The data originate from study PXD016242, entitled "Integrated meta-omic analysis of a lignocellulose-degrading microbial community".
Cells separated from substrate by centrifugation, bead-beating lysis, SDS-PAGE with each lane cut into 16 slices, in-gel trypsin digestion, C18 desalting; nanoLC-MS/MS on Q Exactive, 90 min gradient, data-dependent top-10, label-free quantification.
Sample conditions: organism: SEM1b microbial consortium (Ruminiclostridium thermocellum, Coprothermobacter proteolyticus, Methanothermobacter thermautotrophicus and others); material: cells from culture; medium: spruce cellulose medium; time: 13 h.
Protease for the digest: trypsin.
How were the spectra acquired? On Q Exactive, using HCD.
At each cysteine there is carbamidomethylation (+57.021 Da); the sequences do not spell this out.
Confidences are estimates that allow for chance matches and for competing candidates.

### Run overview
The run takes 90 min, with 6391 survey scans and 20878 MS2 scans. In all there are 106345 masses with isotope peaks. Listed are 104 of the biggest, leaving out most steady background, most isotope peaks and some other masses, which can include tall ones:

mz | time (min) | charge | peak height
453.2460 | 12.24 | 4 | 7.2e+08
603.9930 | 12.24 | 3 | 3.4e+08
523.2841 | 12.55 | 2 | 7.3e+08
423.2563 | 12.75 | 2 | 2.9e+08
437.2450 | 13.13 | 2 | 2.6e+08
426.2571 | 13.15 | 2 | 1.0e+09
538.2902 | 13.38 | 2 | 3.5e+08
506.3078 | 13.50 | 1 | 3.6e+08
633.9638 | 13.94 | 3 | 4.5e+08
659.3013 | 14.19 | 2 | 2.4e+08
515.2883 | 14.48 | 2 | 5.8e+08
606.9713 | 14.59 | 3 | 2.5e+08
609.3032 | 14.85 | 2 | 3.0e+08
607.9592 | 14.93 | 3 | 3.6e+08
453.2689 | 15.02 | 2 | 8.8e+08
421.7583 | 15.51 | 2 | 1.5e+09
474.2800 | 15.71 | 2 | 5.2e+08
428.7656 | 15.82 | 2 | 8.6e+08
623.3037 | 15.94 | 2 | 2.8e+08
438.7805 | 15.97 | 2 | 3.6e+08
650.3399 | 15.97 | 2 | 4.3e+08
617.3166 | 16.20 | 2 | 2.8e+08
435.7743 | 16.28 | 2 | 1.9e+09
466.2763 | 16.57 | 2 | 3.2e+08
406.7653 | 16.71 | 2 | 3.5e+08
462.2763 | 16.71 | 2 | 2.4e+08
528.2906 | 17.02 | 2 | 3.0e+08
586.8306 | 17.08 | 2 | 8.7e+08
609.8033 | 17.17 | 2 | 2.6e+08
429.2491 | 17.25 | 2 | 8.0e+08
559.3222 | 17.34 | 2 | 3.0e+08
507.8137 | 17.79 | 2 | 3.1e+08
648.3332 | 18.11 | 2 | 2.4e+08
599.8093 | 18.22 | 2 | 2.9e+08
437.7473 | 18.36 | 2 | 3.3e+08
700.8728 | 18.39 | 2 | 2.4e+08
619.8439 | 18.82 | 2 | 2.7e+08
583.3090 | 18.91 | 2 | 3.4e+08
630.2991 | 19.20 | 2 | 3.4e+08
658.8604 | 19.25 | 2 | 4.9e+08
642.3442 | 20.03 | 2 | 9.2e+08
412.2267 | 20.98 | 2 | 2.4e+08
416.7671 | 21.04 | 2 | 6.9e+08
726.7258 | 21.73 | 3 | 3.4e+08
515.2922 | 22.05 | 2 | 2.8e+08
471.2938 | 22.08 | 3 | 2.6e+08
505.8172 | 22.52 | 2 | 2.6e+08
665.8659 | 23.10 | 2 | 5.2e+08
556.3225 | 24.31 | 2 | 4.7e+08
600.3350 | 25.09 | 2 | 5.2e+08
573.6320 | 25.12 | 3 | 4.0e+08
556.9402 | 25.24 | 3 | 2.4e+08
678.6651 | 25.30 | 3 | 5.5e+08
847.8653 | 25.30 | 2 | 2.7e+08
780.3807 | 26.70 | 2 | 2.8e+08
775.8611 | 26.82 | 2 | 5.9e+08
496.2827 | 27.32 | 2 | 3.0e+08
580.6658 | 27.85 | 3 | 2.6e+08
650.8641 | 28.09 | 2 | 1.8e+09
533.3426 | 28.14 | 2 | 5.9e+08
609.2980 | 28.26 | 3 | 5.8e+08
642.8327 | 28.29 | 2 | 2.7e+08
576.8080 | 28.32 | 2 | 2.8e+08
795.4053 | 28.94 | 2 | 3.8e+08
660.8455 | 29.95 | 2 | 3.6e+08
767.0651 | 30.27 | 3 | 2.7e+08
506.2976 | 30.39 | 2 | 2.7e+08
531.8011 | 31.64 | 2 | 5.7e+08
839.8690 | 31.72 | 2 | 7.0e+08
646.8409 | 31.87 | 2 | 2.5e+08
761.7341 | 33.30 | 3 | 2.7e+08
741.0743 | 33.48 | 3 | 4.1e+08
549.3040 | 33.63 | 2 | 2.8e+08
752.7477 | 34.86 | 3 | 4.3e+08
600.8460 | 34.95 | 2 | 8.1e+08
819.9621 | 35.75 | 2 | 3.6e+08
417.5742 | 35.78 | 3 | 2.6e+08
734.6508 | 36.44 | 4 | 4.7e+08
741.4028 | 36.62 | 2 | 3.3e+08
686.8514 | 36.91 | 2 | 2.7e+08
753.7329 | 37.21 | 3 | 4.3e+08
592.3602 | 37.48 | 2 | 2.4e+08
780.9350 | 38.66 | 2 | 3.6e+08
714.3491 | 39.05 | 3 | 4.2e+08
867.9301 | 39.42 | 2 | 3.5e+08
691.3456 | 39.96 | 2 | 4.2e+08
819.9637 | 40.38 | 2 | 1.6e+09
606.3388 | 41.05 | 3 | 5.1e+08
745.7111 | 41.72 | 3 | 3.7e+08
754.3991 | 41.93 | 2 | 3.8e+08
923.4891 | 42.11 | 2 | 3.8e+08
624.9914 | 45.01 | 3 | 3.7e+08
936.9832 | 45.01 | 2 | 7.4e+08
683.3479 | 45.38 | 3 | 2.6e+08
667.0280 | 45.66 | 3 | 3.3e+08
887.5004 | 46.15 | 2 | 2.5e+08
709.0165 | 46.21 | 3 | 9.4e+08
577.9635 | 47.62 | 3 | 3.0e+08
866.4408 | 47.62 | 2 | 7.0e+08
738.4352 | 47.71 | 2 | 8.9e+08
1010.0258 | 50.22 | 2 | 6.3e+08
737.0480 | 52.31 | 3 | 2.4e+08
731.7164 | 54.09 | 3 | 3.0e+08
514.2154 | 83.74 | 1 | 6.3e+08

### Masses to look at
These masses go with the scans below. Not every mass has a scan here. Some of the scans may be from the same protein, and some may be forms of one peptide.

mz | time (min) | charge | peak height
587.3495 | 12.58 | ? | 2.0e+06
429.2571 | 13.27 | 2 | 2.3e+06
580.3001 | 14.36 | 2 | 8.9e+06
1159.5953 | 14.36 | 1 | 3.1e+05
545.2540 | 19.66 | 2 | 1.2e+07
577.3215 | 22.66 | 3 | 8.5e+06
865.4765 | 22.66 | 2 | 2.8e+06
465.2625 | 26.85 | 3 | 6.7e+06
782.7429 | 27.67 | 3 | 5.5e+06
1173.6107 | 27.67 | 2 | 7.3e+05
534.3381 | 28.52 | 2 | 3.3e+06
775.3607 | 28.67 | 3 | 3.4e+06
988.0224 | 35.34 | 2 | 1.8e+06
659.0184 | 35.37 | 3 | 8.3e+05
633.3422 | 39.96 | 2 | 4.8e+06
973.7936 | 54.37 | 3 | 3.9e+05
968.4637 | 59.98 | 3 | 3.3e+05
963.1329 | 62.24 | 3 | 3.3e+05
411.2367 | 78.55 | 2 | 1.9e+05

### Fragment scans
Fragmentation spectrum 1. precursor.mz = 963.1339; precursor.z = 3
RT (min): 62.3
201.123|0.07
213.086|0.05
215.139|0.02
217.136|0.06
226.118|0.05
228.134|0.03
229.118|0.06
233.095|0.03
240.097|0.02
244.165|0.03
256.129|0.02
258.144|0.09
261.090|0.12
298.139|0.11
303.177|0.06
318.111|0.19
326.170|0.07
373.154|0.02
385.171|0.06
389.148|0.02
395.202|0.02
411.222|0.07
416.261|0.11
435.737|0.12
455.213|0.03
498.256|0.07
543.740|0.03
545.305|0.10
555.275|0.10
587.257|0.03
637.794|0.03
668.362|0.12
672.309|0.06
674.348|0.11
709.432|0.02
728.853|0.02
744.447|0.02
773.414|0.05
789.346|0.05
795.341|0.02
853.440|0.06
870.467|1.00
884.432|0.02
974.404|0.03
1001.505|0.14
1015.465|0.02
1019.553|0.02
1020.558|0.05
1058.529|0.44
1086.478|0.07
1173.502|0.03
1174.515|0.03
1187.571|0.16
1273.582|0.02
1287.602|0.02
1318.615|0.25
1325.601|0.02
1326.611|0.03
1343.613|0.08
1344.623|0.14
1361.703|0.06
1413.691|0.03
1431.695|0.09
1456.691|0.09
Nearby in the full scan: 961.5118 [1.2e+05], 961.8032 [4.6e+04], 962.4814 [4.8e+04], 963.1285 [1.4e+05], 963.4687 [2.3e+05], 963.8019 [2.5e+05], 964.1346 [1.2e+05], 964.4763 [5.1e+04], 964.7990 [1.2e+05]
Assignment: GISPAEISEMEQALIMEGMPVEEIQR
Confidence in the match: 0.99
Source protein: DUF438 domain-containing protein (Cthe_1509, A3DFK8, Acetivibrio thermocellus)
Explained peaks: 303.177 = y2, 416.261 = y3, 545.305 = y4, 674.348 = y5, 773.414 = y6, 870.467 = y7, 435.737 = y7++, 1001.505 = y8, 1058.529 = y9, 1187.571 = y10, 1318.615 = y11, 1431.695 = y12, 258.144 = b3, 555.275 = b6, 668.362 = b7, 884.432 = b9, 1015.465 = b10, 1343.613 = b13, 1456.691 = b14, 853.440 = y7-NH3, 1413.691 = y12-H2O, 1325.601 = b13-H2O, 201.123 = internal IS, 229.118 = internal VE, 233.095 = internal EM-CO, 256.129 = internal SPA, 261.090 = internal EM, 298.139 = internal PAE, 318.111 = internal MEG, 326.170 = internal PVE, 385.171 = internal SPAE, 389.148 = internal MEQ, 411.222 = internal PAEI, 455.213 = internal PVEE, 498.256 = internal PAEIS, 1326.611 = b13-H2O isotope

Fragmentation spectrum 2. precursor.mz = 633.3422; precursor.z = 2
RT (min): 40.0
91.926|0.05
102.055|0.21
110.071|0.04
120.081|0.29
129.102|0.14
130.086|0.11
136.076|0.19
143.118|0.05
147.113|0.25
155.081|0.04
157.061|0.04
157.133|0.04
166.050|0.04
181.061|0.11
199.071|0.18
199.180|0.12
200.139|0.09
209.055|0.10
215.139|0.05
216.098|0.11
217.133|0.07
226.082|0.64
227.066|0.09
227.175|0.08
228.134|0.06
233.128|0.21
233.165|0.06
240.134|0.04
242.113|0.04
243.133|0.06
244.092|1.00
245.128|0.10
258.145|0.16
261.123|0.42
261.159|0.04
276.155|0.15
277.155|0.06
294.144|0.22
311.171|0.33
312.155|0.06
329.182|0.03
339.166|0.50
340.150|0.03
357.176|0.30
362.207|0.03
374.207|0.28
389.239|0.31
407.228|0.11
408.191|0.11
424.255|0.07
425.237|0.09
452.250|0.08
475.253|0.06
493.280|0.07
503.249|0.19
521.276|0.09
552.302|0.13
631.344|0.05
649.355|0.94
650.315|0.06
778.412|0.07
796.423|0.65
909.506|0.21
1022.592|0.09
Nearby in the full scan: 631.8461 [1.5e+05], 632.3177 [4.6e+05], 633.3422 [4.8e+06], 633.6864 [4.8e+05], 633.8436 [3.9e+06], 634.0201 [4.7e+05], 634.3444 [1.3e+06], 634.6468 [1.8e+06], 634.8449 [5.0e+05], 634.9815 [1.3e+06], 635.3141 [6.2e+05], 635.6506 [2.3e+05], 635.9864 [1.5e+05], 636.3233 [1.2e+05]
Assignment: ENLLFPYLEK
Confidence in the match: 0.70
Could also be: ENLIFPYLEK, probability 0.30
Source protein: DUF438 domain-containing protein (Cthe_1509, A3DFK8, Acetivibrio thermocellus)
Explained peaks (best match): 147.113 = y1, 276.155 = y2, 389.239 = y3, 552.302 = y4, 649.355 = y5, 796.423 = y6, 909.506 = y7, 1022.592 = y8, 244.092 = b2, 357.176 = b3, 129.102 = y1-H2O, 130.086 = y1-NH3, 258.145 = y2-H2O, 631.344 = y5-H2O, 778.412 = y6-H2O, 226.082 = b2-H2O, 227.066 = b2-NH3, 339.166 = b3-H2O, 340.150 = b3-NH3, 452.250 = b4-H2O, 102.055 = a1, 216.098 = a2, 329.182 = a3, 199.180 = internal LL-CO, 200.139 = internal NL-CO, 215.139 = internal LE-CO, 217.133 = internal FP-CO, 227.175 = internal LL, 228.134 = internal NL, 233.128 = internal PY-CO, 233.165 = internal LF-CO, 243.133 = internal LE, 245.128 = internal FP, 261.123 = internal PY, 261.159 = internal LF, 277.155 = internal YL, 374.207 = internal PYL, 408.191 = internal FPY, 503.249 = internal PYLE, 521.276 = internal LFPY, 120.081 = imm(F), 136.076 = imm(Y)

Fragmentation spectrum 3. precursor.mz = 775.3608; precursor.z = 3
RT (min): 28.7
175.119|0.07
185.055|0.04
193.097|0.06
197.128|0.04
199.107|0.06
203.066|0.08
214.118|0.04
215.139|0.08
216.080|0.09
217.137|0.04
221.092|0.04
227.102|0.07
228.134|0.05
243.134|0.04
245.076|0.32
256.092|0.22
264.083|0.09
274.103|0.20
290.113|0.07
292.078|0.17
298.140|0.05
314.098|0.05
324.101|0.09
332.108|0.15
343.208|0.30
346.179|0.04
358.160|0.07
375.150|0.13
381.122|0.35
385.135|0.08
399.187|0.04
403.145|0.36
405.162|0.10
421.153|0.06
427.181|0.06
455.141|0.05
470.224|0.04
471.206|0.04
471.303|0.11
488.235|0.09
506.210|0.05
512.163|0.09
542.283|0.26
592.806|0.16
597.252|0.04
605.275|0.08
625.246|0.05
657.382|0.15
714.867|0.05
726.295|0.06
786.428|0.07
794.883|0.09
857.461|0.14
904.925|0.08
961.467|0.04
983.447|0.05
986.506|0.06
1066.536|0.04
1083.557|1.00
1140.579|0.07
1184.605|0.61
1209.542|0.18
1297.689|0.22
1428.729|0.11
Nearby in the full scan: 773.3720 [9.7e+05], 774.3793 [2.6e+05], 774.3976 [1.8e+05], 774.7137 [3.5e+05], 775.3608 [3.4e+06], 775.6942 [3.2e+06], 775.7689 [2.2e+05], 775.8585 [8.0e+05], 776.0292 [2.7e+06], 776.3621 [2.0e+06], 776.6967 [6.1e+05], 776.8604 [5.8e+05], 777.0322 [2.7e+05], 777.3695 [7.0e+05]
Assignment: ASDEIGYCMITPEAEWKPAR
Confidence in the match: 0.99
Source protein: DUF438 domain-containing protein (Cthe_1509, A3DFK8, Acetivibrio thermocellus)
Explained peaks: 175.119 = y1, 343.208 = y3, 471.303 = y4, 657.382 = y5, 786.428 = y6, 857.461 = y7, 986.506 = y8, 1083.557 = y9, 542.283 = y9++, 1184.605 = y10, 592.806 = y10++, 1297.689 = y11, 1428.729 = y12, 714.867 = y12++, 794.883 = y13++, 904.925 = y15++, 961.467 = y16++, 274.103 = b3, 403.145 = b4, 1066.536 = y9-NH3, 256.092 = b3-H2O, 385.135 = b4-H2O, 375.150 = a4, 185.055 = internal SD-H2O, 193.097 = internal GY-CO, 197.128 = internal IT-H2O, 199.107 = internal TP, 203.066 = internal SD, 215.139 = internal IT, 221.092 = internal GY, 227.102 = internal PE, 243.134 = internal EI, 245.076 = internal DE, 264.083 = internal CM-CO, 292.078 = internal CM, 298.140 = internal PEA, 314.098 = internal SDE-H2O, 324.101 = internal YC, 332.108 = internal SDE, 346.179 = internal MIT, 358.160 = internal DEI, 381.122 = internal GYC, 399.187 = internal TPEA, 405.162 = internal CMI, 427.181 = internal PEAE, 455.141 = internal YCM, 506.210 = internal CMIT, 512.163 = internal GYCM

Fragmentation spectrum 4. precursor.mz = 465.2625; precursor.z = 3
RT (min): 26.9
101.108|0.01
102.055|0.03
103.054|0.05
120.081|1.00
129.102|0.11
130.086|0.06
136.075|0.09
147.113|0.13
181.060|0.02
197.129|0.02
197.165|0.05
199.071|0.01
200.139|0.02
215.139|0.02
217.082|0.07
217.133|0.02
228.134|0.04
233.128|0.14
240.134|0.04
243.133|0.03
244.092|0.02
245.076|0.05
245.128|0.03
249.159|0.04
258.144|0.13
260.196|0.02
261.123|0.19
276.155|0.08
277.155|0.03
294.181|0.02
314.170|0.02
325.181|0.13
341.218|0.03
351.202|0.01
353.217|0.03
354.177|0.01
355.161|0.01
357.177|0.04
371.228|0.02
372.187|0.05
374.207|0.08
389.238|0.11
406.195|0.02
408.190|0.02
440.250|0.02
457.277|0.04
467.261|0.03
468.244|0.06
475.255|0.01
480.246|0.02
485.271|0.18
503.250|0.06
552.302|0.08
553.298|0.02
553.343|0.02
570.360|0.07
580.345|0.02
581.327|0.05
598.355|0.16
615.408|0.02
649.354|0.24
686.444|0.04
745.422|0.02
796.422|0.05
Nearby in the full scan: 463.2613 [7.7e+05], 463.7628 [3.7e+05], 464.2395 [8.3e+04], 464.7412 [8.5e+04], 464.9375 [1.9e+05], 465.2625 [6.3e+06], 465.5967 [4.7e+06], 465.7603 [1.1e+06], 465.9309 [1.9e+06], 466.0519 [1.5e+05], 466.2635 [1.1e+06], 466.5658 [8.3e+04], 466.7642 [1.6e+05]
Assignment: KENLLFPYLEK
Confidence in the match: 0.70
Could also be: KENLIFPYLEK, probability 0.30
Source protein: DUF438 domain-containing protein (Cthe_1509, A3DFK8, Acetivibrio thermocellus)
Explained peaks (best match): 147.113 = y1, 276.155 = y2, 389.238 = y3, 552.302 = y4, 649.354 = y5, 325.181 = y5++, 796.422 = y6, 258.144 = b2, 372.187 = b3, 485.271 = b4, 598.355 = b5, 745.422 = b6, 129.102 = y1-H2O, 130.086 = y1-NH3, 371.228 = y3-H2O, 240.134 = b2-H2O, 354.177 = b3-H2O, 355.161 = b3-NH3, 467.261 = b4-H2O, 468.244 = b4-NH3, 580.345 = b5-H2O, 581.327 = b5-NH3, 101.108 = a1, 457.277 = a4, 570.360 = a5, 200.139 = internal NL-CO, 215.139 = internal LE-CO, 217.133 = internal FP-CO, 228.134 = internal NL, 233.128 = internal PY-CO, 243.133 = internal LE, 244.092 = internal EN, 245.128 = internal FP, 249.159 = internal YL-CO, 261.123 = internal PY, 277.155 = internal YL, 341.218 = internal NLL, 357.177 = internal ENL, 374.207 = internal PYL, 406.195 = internal YLE, 408.190 = internal FPY, 503.250 = internal PYLE, 102.055 = imm(E), 120.081 = imm(F), 136.075 = imm(Y)

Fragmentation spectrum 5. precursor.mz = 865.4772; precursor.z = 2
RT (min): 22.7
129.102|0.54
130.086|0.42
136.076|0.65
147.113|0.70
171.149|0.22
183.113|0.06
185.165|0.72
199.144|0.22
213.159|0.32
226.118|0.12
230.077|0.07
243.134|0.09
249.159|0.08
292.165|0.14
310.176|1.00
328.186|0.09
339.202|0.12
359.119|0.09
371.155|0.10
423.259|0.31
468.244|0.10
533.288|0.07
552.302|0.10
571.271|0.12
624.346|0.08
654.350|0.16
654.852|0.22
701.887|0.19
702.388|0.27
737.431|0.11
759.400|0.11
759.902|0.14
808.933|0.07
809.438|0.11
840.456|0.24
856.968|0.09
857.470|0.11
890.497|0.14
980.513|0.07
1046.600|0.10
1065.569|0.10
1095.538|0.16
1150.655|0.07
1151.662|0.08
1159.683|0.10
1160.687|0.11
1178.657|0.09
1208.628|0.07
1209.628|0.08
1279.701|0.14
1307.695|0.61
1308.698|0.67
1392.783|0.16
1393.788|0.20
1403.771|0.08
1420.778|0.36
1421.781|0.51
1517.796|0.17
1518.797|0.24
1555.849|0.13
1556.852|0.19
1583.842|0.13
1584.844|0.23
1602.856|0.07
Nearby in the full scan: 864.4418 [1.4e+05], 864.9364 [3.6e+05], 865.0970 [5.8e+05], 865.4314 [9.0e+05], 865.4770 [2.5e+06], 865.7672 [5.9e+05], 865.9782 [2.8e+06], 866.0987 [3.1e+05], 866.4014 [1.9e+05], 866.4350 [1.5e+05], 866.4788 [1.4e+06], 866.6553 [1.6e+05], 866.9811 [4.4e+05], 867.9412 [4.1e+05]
Assignment: LVDNEIRPQLELYK
Confidence in the match: 0.99
Source protein: DUF438 domain-containing protein (Cthe_1509, A3DFK8, Acetivibrio thermocellus)
Explained peaks: 147.113 = y1, 310.176 = y2, 423.259 = y3, 552.302 = y4, 890.497 = y7, 1046.600 = y8, 1159.683 = y9, 701.887 = y11++, 1517.796 = y12, 759.400 = y12++, 808.933 = y13++, 213.159 = b2, 328.186 = b3, 571.271 = b5, 840.456 = b7, 1065.569 = b9, 533.288 = b9++, 1178.657 = b10, 1307.695 = b11, 654.350 = b11++, 1420.778 = b12, 1583.842 = b13, 129.102 = y1-H2O, 130.086 = y1-NH3, 292.165 = y2-H2O, 185.165 = a2, 1150.655 = a10, 1279.701 = a11, 1392.783 = a12, 1555.849 = a13, 856.968 = parent-NH3++, 226.118 = internal PQ, 230.077 = internal DN, 243.134 = internal EI, 339.202 = internal PQL, 359.119 = internal DNE, 468.244 = internal PQLE, 136.076 = imm(Y), 654.852 = b11++ isotope, 702.388 = y11++ isotope, 759.902 = y12++ isotope, 809.438 = y13++ isotope, 857.470 = parent-NH3++ isotope, 1151.662 = a10 isotope, 1160.687 = y9 isotope, 1308.698 = b11 isotope, 1393.788 = a12 isotope, 1421.781 = b12 isotope, 1518.797 = y12 isotope, 1556.852 = a13 isotope, 1584.844 = b13 isotope

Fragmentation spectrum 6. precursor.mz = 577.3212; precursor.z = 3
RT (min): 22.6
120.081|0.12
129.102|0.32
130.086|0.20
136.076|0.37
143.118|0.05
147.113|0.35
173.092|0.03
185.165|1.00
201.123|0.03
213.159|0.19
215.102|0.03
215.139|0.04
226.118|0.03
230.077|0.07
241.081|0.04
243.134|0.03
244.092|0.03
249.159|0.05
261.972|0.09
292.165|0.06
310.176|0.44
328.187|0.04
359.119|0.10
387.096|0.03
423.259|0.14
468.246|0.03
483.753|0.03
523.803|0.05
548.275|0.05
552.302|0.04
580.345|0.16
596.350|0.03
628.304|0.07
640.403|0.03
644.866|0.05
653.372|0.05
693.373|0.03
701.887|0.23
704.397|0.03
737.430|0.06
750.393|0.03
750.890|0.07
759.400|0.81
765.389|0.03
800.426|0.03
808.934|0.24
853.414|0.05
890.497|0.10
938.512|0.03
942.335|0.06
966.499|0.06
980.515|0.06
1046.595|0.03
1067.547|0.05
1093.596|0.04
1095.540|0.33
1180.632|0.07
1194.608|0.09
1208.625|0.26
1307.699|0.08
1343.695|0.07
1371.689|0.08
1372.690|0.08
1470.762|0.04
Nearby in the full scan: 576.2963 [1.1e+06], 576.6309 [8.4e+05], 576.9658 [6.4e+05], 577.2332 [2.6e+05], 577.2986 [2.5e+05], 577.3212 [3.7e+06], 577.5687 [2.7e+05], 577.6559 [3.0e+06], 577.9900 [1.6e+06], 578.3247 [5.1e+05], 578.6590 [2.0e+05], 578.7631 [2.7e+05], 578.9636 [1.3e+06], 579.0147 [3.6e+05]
The same neutral mass as scan 5, at another charge and at about the same time. The peaks in common include scan 5's y2, y3, y4, y7, y8, y11++, y12++ and y13++.
Assignment: LVDNEIRPQLELYK
Confidence in the match: 0.99
Source protein: DUF438 domain-containing protein (Cthe_1509, A3DFK8, Acetivibrio thermocellus)
Explained peaks: 147.113 = y1, 310.176 = y2, 423.259 = y3, 552.302 = y4, 890.497 = y7, 1046.595 = y8, 523.803 = y8++, 580.345 = y9++, 644.866 = y10++, 701.887 = y11++, 759.400 = y12++, 808.934 = y13++, 213.159 = b2, 328.187 = b3, 1307.699 = b11, 129.102 = y1-H2O, 130.086 = y1-NH3, 292.165 = y2-H2O, 693.373 = y11-NH3++, 750.393 = y12-H2O++, 750.890 = y12-NH3++, 800.426 = y13-NH3++, 185.165 = a2, 215.102 = internal VD, 215.139 = internal EI-CO, 226.118 = internal PQ, 230.077 = internal DN, 243.134 = internal EI, 244.092 = internal NE, 359.119 = internal DNE, 468.246 = internal PQLE, 136.076 = imm(Y)

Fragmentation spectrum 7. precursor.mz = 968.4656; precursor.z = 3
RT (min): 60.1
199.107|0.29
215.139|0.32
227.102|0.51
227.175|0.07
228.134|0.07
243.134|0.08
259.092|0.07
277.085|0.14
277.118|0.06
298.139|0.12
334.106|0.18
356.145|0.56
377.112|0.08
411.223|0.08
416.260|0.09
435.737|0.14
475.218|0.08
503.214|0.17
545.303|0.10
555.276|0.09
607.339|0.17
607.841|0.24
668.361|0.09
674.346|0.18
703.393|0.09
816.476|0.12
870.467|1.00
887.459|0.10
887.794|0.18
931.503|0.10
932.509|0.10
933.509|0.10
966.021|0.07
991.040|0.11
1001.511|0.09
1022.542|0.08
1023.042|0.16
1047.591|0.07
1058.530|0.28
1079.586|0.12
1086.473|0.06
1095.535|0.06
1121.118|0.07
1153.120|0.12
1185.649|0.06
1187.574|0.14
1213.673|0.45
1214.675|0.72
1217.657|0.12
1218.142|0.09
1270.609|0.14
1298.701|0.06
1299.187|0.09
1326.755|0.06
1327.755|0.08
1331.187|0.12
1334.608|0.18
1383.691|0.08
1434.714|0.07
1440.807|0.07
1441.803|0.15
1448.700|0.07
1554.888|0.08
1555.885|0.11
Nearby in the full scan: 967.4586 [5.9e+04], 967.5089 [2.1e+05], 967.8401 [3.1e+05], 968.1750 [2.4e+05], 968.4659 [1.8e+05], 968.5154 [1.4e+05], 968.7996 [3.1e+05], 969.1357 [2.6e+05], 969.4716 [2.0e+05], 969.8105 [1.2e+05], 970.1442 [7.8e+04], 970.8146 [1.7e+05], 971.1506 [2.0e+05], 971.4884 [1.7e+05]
Compared with scan 1, the neutral mass is about 16.00 Da heavier. Recurring here: scan 1's y3, y4, y5, y7, y7++, y8, y9 and y10. Moved by the same mass: scan 1's y11 to 1334.608.
Assignment: GISPAEISEMEQALIM(+15.99)EGMPVEEIQR
Confidence in the match: 0.90
Source protein: DUF438 domain-containing protein (Cthe_1509, A3DFK8, Acetivibrio thermocellus)
Explained peaks: 416.260 = y3, 545.303 = y4, 674.346 = y5, 870.467 = y7, 435.737 = y7++, 1001.511 = y8, 1058.530 = y9, 1187.574 = y10, 1334.608 = y11, 555.276 = b6, 668.361 = b7, 1270.609 = y11-CH4SO, 1383.691 = y12-CH4SO, 298.139 = internal PAE, 334.106 = internal M(+15.99)EG, 411.223 = internal PAEI
Probable second peptide in the scan: ELPEEFLNDM(+15.99)ILNLPGKDIMNVLAR [z=3] - 243.134 = b2, 703.393 = y6, 816.476 = y7, 931.503 = y8, 1213.673 = y11, 1326.755 = y12, 1440.807 = y13

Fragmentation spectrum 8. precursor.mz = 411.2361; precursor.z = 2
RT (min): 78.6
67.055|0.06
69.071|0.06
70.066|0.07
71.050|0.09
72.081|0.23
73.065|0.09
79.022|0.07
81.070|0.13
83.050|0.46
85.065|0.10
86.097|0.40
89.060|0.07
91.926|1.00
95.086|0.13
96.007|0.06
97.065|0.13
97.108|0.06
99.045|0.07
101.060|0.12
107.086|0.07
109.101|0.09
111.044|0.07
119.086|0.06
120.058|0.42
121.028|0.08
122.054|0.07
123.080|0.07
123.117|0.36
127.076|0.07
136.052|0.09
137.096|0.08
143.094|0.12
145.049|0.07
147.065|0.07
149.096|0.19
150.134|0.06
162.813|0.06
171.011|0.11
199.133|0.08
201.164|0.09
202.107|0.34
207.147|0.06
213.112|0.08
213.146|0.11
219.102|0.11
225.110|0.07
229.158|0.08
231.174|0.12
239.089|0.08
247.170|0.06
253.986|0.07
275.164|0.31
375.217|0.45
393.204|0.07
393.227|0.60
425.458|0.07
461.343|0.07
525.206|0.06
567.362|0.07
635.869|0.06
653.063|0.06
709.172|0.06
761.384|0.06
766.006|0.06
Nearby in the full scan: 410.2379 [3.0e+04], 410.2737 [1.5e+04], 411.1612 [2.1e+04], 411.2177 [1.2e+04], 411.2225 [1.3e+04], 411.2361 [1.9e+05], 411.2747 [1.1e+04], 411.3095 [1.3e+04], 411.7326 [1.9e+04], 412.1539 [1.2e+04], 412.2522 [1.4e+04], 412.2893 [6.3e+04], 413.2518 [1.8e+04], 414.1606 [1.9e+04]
Assignment: none found

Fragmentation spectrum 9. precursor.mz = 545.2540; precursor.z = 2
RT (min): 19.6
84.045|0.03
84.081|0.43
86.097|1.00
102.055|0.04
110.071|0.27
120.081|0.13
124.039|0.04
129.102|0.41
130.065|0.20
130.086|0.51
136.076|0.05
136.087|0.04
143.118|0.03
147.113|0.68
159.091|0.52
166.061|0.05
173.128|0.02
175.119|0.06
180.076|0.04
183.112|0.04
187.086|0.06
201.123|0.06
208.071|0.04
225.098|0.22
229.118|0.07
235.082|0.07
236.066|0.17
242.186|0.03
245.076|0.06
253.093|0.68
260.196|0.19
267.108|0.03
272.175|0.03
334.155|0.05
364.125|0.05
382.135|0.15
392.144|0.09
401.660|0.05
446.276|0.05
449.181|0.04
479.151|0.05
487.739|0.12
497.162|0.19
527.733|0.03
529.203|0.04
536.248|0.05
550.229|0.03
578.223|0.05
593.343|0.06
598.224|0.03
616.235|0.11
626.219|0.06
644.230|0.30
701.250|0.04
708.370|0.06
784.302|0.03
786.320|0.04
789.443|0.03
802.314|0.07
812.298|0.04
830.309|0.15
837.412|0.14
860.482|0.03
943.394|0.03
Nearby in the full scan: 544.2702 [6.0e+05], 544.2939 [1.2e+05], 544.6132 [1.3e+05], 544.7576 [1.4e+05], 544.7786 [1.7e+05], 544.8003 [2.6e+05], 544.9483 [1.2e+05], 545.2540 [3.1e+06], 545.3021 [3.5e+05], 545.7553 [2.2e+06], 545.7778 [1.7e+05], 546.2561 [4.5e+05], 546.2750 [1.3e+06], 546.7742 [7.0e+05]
Assignment: DHEDFWIK
Confidence in the match: 0.99
Source protein: DUF438 domain-containing protein (Cthe_1509, A3DFK8, Acetivibrio thermocellus)
Explained peaks: 147.113 = y1, 260.196 = y2, 446.276 = y3, 593.343 = y4, 708.370 = y5, 837.412 = y6, 487.739 = y7++, 253.093 = b2, 382.135 = b3, 497.162 = b4, 644.230 = b5, 830.309 = b6, 943.394 = b7, 129.102 = y1-H2O, 130.086 = y1-NH3, 242.186 = y2-H2O, 235.082 = b2-H2O, 364.125 = b3-H2O, 479.151 = b4-H2O, 626.219 = b5-H2O, 812.298 = b6-H2O, 225.098 = a2, 616.235 = a5, 802.314 = a6, 536.248 = parent-H2O++, 245.076 = internal ED, 267.108 = internal HE, 334.155 = internal FW, 392.144 = internal EDF, 449.181 = internal DFW, 529.203 = internal HEDF, 578.223 = internal EDFW, 84.045 = imm(E-H2O), 84.081 = imm(K-NH3), 86.097 = imm(L/I), 102.055 = imm(E), 110.071 = imm(H), 120.081 = imm(F), 159.091 = imm(W)

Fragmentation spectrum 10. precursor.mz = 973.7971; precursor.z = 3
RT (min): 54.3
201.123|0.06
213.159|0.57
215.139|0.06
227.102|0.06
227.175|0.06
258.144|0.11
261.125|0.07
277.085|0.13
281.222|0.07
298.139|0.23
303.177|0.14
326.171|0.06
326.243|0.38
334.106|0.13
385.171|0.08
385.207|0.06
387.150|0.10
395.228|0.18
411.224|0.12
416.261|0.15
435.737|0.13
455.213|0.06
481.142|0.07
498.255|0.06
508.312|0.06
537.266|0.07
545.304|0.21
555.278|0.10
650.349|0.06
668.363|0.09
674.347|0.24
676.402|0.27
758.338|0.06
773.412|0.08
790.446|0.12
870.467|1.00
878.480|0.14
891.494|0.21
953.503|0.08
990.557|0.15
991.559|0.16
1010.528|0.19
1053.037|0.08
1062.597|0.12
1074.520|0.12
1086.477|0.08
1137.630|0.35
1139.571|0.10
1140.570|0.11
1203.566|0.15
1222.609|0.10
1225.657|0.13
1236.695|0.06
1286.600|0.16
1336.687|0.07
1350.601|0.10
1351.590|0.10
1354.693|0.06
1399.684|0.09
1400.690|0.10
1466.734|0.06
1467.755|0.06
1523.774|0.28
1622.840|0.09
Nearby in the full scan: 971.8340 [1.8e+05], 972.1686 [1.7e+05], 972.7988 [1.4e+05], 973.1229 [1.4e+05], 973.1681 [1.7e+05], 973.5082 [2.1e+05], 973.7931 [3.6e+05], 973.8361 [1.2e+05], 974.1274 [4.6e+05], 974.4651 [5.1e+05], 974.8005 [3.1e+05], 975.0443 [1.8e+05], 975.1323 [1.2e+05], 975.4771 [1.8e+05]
Against scan 7, this peptide measures about 15.99 Da heavier. Shared peaks include that scan's b6, b7, y3, y4, y5, y7 and y7++. Moved by the same mass: that scan's y9 to 1074.520, y10 to 1203.566, y11 to 1350.601.
Assignment: GISPAEISEMEQALIM(+15.99)EGM(+15.99)PVEEIQR
Confidence in the match: 0.85
Could also be: something unlisted, probability 0.15
Source protein: DUF438 domain-containing protein (Cthe_1509, A3DFK8, Acetivibrio thermocellus)
Explained peaks: 303.177 = y2, 416.261 = y3, 545.304 = y4, 674.347 = y5, 773.412 = y6, 870.467 = y7, 435.737 = y7++, 1074.520 = y9, 1203.566 = y10, 1350.601 = y11, 258.144 = b3, 555.278 = b6, 668.363 = b7, 953.503 = y8-CH4SO, 1010.528 = y9-CH4SO, 1139.571 = y10-CH4SO, 1286.600 = y11-CH4SO, 1399.684 = y12-CH4SO, 537.266 = b6-H2O, 650.349 = b7-H2O, 298.139 = internal PAE, 326.171 = internal PVE, 334.106 = internal M(+15.99)EG, 385.171 = internal SPAE, 411.224 = internal PAEI, 455.213 = internal PVEE, 481.142 = internal M(+15.99)EGM(+15.99), 498.255 = internal PAEIS, 1140.570 = y10-CH4SO isotope, 1400.690 = y12-CH4SO isotope

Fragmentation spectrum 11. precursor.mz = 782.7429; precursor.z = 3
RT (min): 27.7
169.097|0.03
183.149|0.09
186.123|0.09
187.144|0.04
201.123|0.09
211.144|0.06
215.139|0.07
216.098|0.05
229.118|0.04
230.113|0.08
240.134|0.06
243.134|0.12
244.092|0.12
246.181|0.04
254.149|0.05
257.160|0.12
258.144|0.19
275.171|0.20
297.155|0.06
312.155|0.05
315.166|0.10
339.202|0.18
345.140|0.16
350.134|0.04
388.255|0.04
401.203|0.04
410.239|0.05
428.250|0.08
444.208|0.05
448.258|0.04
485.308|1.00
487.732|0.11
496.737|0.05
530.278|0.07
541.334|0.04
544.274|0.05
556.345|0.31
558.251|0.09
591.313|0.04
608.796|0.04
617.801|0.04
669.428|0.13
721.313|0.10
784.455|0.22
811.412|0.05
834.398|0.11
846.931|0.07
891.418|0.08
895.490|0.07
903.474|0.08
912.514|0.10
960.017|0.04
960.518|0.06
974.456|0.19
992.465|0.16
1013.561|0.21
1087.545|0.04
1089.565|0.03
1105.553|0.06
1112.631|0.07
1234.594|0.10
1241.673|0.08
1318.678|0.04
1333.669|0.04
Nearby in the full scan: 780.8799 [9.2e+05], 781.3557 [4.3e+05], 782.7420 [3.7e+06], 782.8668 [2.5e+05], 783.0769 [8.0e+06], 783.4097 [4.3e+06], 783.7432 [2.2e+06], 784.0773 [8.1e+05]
Assignment: NEKGEYLGTIEVTQDIAPIQK
Confidence in the match: 0.99
Source protein: DUF438 domain-containing protein (Cthe_1509, A3DFK8, Acetivibrio thermocellus)
Explained peaks: 275.171 = y2, 388.255 = y3, 485.308 = y4, 556.345 = y5, 669.428 = y6, 784.455 = y7, 912.514 = y8, 1013.561 = y9, 1112.631 = y10, 1241.673 = y11, 244.092 = b2, 558.251 = b5, 721.313 = b6, 834.398 = b7, 891.418 = b8, 992.465 = b9, 496.737 = b9++, 1105.553 = b10, 1234.594 = b11, 617.801 = b11++, 1333.669 = b12, 257.160 = y2-H2O, 258.144 = y2-NH3, 895.490 = y8-NH3, 974.456 = b9-H2O, 487.732 = b9-H2O++, 1087.545 = b10-H2O, 544.274 = b10-H2O++, 608.796 = b11-H2O++, 216.098 = a2, 169.097 = internal AP, 183.149 = internal PI-CO, 186.123 = internal KG, 187.144 = internal TI-CO, 201.123 = internal VT, 211.144 = internal PI, 215.139 = internal TI, 229.118 = internal EV, 230.113 = internal TQ, 243.134 = internal IE, 297.155 = internal EKG-H2O, 315.166 = internal EKG, 339.202 = internal PIQ, 345.140 = internal TQD, 350.134 = internal GEY, 401.203 = internal GTIE, 410.239 = internal APIQ, 444.208 = internal EKGE

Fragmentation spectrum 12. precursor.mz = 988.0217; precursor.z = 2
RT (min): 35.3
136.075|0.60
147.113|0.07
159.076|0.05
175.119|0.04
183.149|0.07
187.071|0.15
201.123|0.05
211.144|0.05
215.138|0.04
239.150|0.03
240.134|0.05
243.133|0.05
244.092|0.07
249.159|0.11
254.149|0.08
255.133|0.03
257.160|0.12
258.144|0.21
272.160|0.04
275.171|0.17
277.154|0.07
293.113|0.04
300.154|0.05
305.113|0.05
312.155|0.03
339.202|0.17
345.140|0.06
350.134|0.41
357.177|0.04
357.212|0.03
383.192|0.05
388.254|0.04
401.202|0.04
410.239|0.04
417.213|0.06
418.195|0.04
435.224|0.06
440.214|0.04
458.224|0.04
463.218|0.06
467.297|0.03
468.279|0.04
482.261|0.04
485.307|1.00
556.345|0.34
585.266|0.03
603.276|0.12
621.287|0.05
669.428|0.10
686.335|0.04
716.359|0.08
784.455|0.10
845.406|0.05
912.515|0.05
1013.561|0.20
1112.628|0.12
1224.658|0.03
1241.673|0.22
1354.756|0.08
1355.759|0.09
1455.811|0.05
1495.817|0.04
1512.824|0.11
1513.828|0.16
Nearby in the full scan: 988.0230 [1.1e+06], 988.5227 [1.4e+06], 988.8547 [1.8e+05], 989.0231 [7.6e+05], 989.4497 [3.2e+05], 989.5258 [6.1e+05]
Relative to scan 11, the neutral mass is about 371.18 Da lighter. The peaks in common include scan 11's y4, y5, y6, y7, y8, y9, y10 and y11. Moved by the same mass: that scan's b5 to 187.071 (b2 here), b6 to 350.134 (b3 here), b7 to 463.218 (b4 here), b9 to 621.287 (b6 here).
Assignment: GEYLGTIEVTQDIAPIQK
Confidence in the match: 0.99
Source protein: DUF438 domain-containing protein (Cthe_1509, A3DFK8, Acetivibrio thermocellus)
Explained peaks: 147.113 = y1, 275.171 = y2, 388.254 = y3, 485.307 = y4, 556.345 = y5, 669.428 = y6, 784.455 = y7, 912.515 = y8, 1013.561 = y9, 1112.628 = y10, 1241.673 = y11, 1354.756 = y12, 1455.811 = y13, 1512.824 = y14, 187.071 = b2, 350.134 = b3, 463.218 = b4, 621.287 = b6, 257.160 = y2-H2O, 258.144 = y2-NH3, 467.297 = y4-H2O, 468.279 = y4-NH3, 603.276 = b6-H2O, 716.359 = b7-H2O, 845.406 = b8-H2O, 159.076 = a2, 435.224 = a4, 183.149 = internal PI-CO, 201.123 = internal VT, 211.144 = internal PI, 215.138 = internal TI, 243.133 = internal IE, 244.092 = internal QD, 249.159 = internal YL-CO, 254.149 = internal LGT-H2O, 272.160 = internal LGT, 277.154 = internal YL, 293.113 = internal EY, 300.154 = internal DIA, 339.202 = internal PIQ, 345.140 = internal TQD, 357.177 = internal QDI, 401.202 = internal GTIE, 410.239 = internal APIQ, 458.224 = internal EVTQ, 136.075 = imm(Y), 1355.759 = y12 isotope, 1513.828 = y14 isotope

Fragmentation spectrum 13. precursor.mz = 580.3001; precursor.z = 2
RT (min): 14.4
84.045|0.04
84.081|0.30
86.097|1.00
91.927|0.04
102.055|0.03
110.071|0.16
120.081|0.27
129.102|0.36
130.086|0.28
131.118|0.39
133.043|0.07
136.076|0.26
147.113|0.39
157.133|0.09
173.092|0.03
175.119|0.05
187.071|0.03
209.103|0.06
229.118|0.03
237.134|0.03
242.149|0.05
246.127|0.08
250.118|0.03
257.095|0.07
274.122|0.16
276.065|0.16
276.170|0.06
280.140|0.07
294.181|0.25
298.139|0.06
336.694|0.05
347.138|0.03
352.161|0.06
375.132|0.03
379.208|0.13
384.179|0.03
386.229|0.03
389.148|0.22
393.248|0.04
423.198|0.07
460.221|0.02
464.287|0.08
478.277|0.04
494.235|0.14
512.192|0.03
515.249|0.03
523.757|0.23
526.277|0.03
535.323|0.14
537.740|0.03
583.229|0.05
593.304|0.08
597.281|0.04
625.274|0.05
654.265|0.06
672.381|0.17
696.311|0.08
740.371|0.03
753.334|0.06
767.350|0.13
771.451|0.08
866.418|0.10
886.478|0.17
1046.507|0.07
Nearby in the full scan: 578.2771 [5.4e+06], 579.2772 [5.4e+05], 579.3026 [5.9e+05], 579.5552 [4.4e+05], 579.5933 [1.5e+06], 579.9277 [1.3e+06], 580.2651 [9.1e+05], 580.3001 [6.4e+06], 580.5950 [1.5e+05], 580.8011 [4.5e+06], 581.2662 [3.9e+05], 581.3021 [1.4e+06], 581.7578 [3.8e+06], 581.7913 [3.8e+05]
Assignment: LCDVHAAVFK
Confidence in the match: 0.99
Source protein: DUF438 domain-containing protein (Cthe_1509, A3DFK8, Acetivibrio thermocellus)
Explained peaks: 147.113 = y1, 294.181 = y2, 393.248 = y3, 464.287 = y4, 535.323 = y5, 672.381 = y6, 336.694 = y6++, 771.451 = y7, 386.229 = y7++, 886.478 = y8, 1046.507 = y9, 523.757 = y9++, 274.122 = b2, 389.148 = b3, 625.274 = b5, 696.311 = b6, 767.350 = b7, 384.179 = b7++, 866.418 = b8, 129.102 = y1-H2O, 130.086 = y1-NH3, 276.170 = y2-H2O, 515.249 = y9-NH3++, 246.127 = a2, 597.281 = a5, 209.103 = internal HA, 237.134 = internal VH, 242.149 = internal AAV, 276.065 = internal CD, 280.140 = internal HAA, 352.161 = internal DVH, 375.132 = internal CDV, 379.208 = internal VHAA, 423.198 = internal DVHA, 512.192 = internal CDVH, 84.081 = imm(K-NH3), 86.097 = imm(L/I), 110.071 = imm(H), 120.081 = imm(F), 133.043 = imm(C(cam))

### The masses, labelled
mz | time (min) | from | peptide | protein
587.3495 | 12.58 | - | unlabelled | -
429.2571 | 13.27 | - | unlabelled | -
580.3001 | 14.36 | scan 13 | LCDVHAAVFK | DUF438 domain-containing protein (A3DFK8)
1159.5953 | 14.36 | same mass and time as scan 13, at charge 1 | LCDVHAAVFK | DUF438 domain-containing protein (A3DFK8)
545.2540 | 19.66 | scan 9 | DHEDFWIK | DUF438 domain-containing protein (A3DFK8)
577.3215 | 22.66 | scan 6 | LVDNEIRPQLELYK | DUF438 domain-containing protein (A3DFK8)
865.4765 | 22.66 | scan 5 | LVDNEIRPQLELYK | DUF438 domain-containing protein (A3DFK8)
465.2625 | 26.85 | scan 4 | KENLLFPYLEK (I or L uncertain) | DUF438 domain-containing protein (A3DFK8)
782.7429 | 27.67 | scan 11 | NEKGEYLGTIEVTQDIAPIQK | DUF438 domain-containing protein (A3DFK8)
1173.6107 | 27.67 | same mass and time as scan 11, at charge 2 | NEKGEYLGTIEVTQDIAPIQK | DUF438 domain-containing protein (A3DFK8)
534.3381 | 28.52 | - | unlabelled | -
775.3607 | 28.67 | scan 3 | ASDEIGYCMITPEAEWKPAR | DUF438 domain-containing protein (A3DFK8)
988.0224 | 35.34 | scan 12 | GEYLGTIEVTQDIAPIQK | DUF438 domain-containing protein (A3DFK8)
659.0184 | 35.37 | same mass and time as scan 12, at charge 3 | GEYLGTIEVTQDIAPIQK | DUF438 domain-containing protein (A3DFK8)
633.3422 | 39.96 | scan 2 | ENLLFPYLEK (I or L uncertain) | DUF438 domain-containing protein (A3DFK8)
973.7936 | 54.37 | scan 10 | GISPAEISEMEQALIM(+15.99)EGM(+15.99)PVEEIQR | DUF438 domain-containing protein (A3DFK8)
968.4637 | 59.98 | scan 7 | GISPAEISEMEQALIM(+15.99)EGMPVEEIQR | DUF438 domain-containing protein (A3DFK8)
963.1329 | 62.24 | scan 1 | GISPAEISEMEQALIMEGMPVEEIQR | DUF438 domain-containing protein (A3DFK8)
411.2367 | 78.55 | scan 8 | unlabelled | -

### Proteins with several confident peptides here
- Scans 1, 2, 3, 4, 5, 6, 7, 9, 10, 11, 12 and 13: 9 peptides of DUF438 domain-containing protein (Cthe_1509, A3DFK8, Acetivibrio thermocellus). These scans cover residues 41-76, 109-122, 150-160, 239-258, 358-365 and 380-400 of its 411 residues.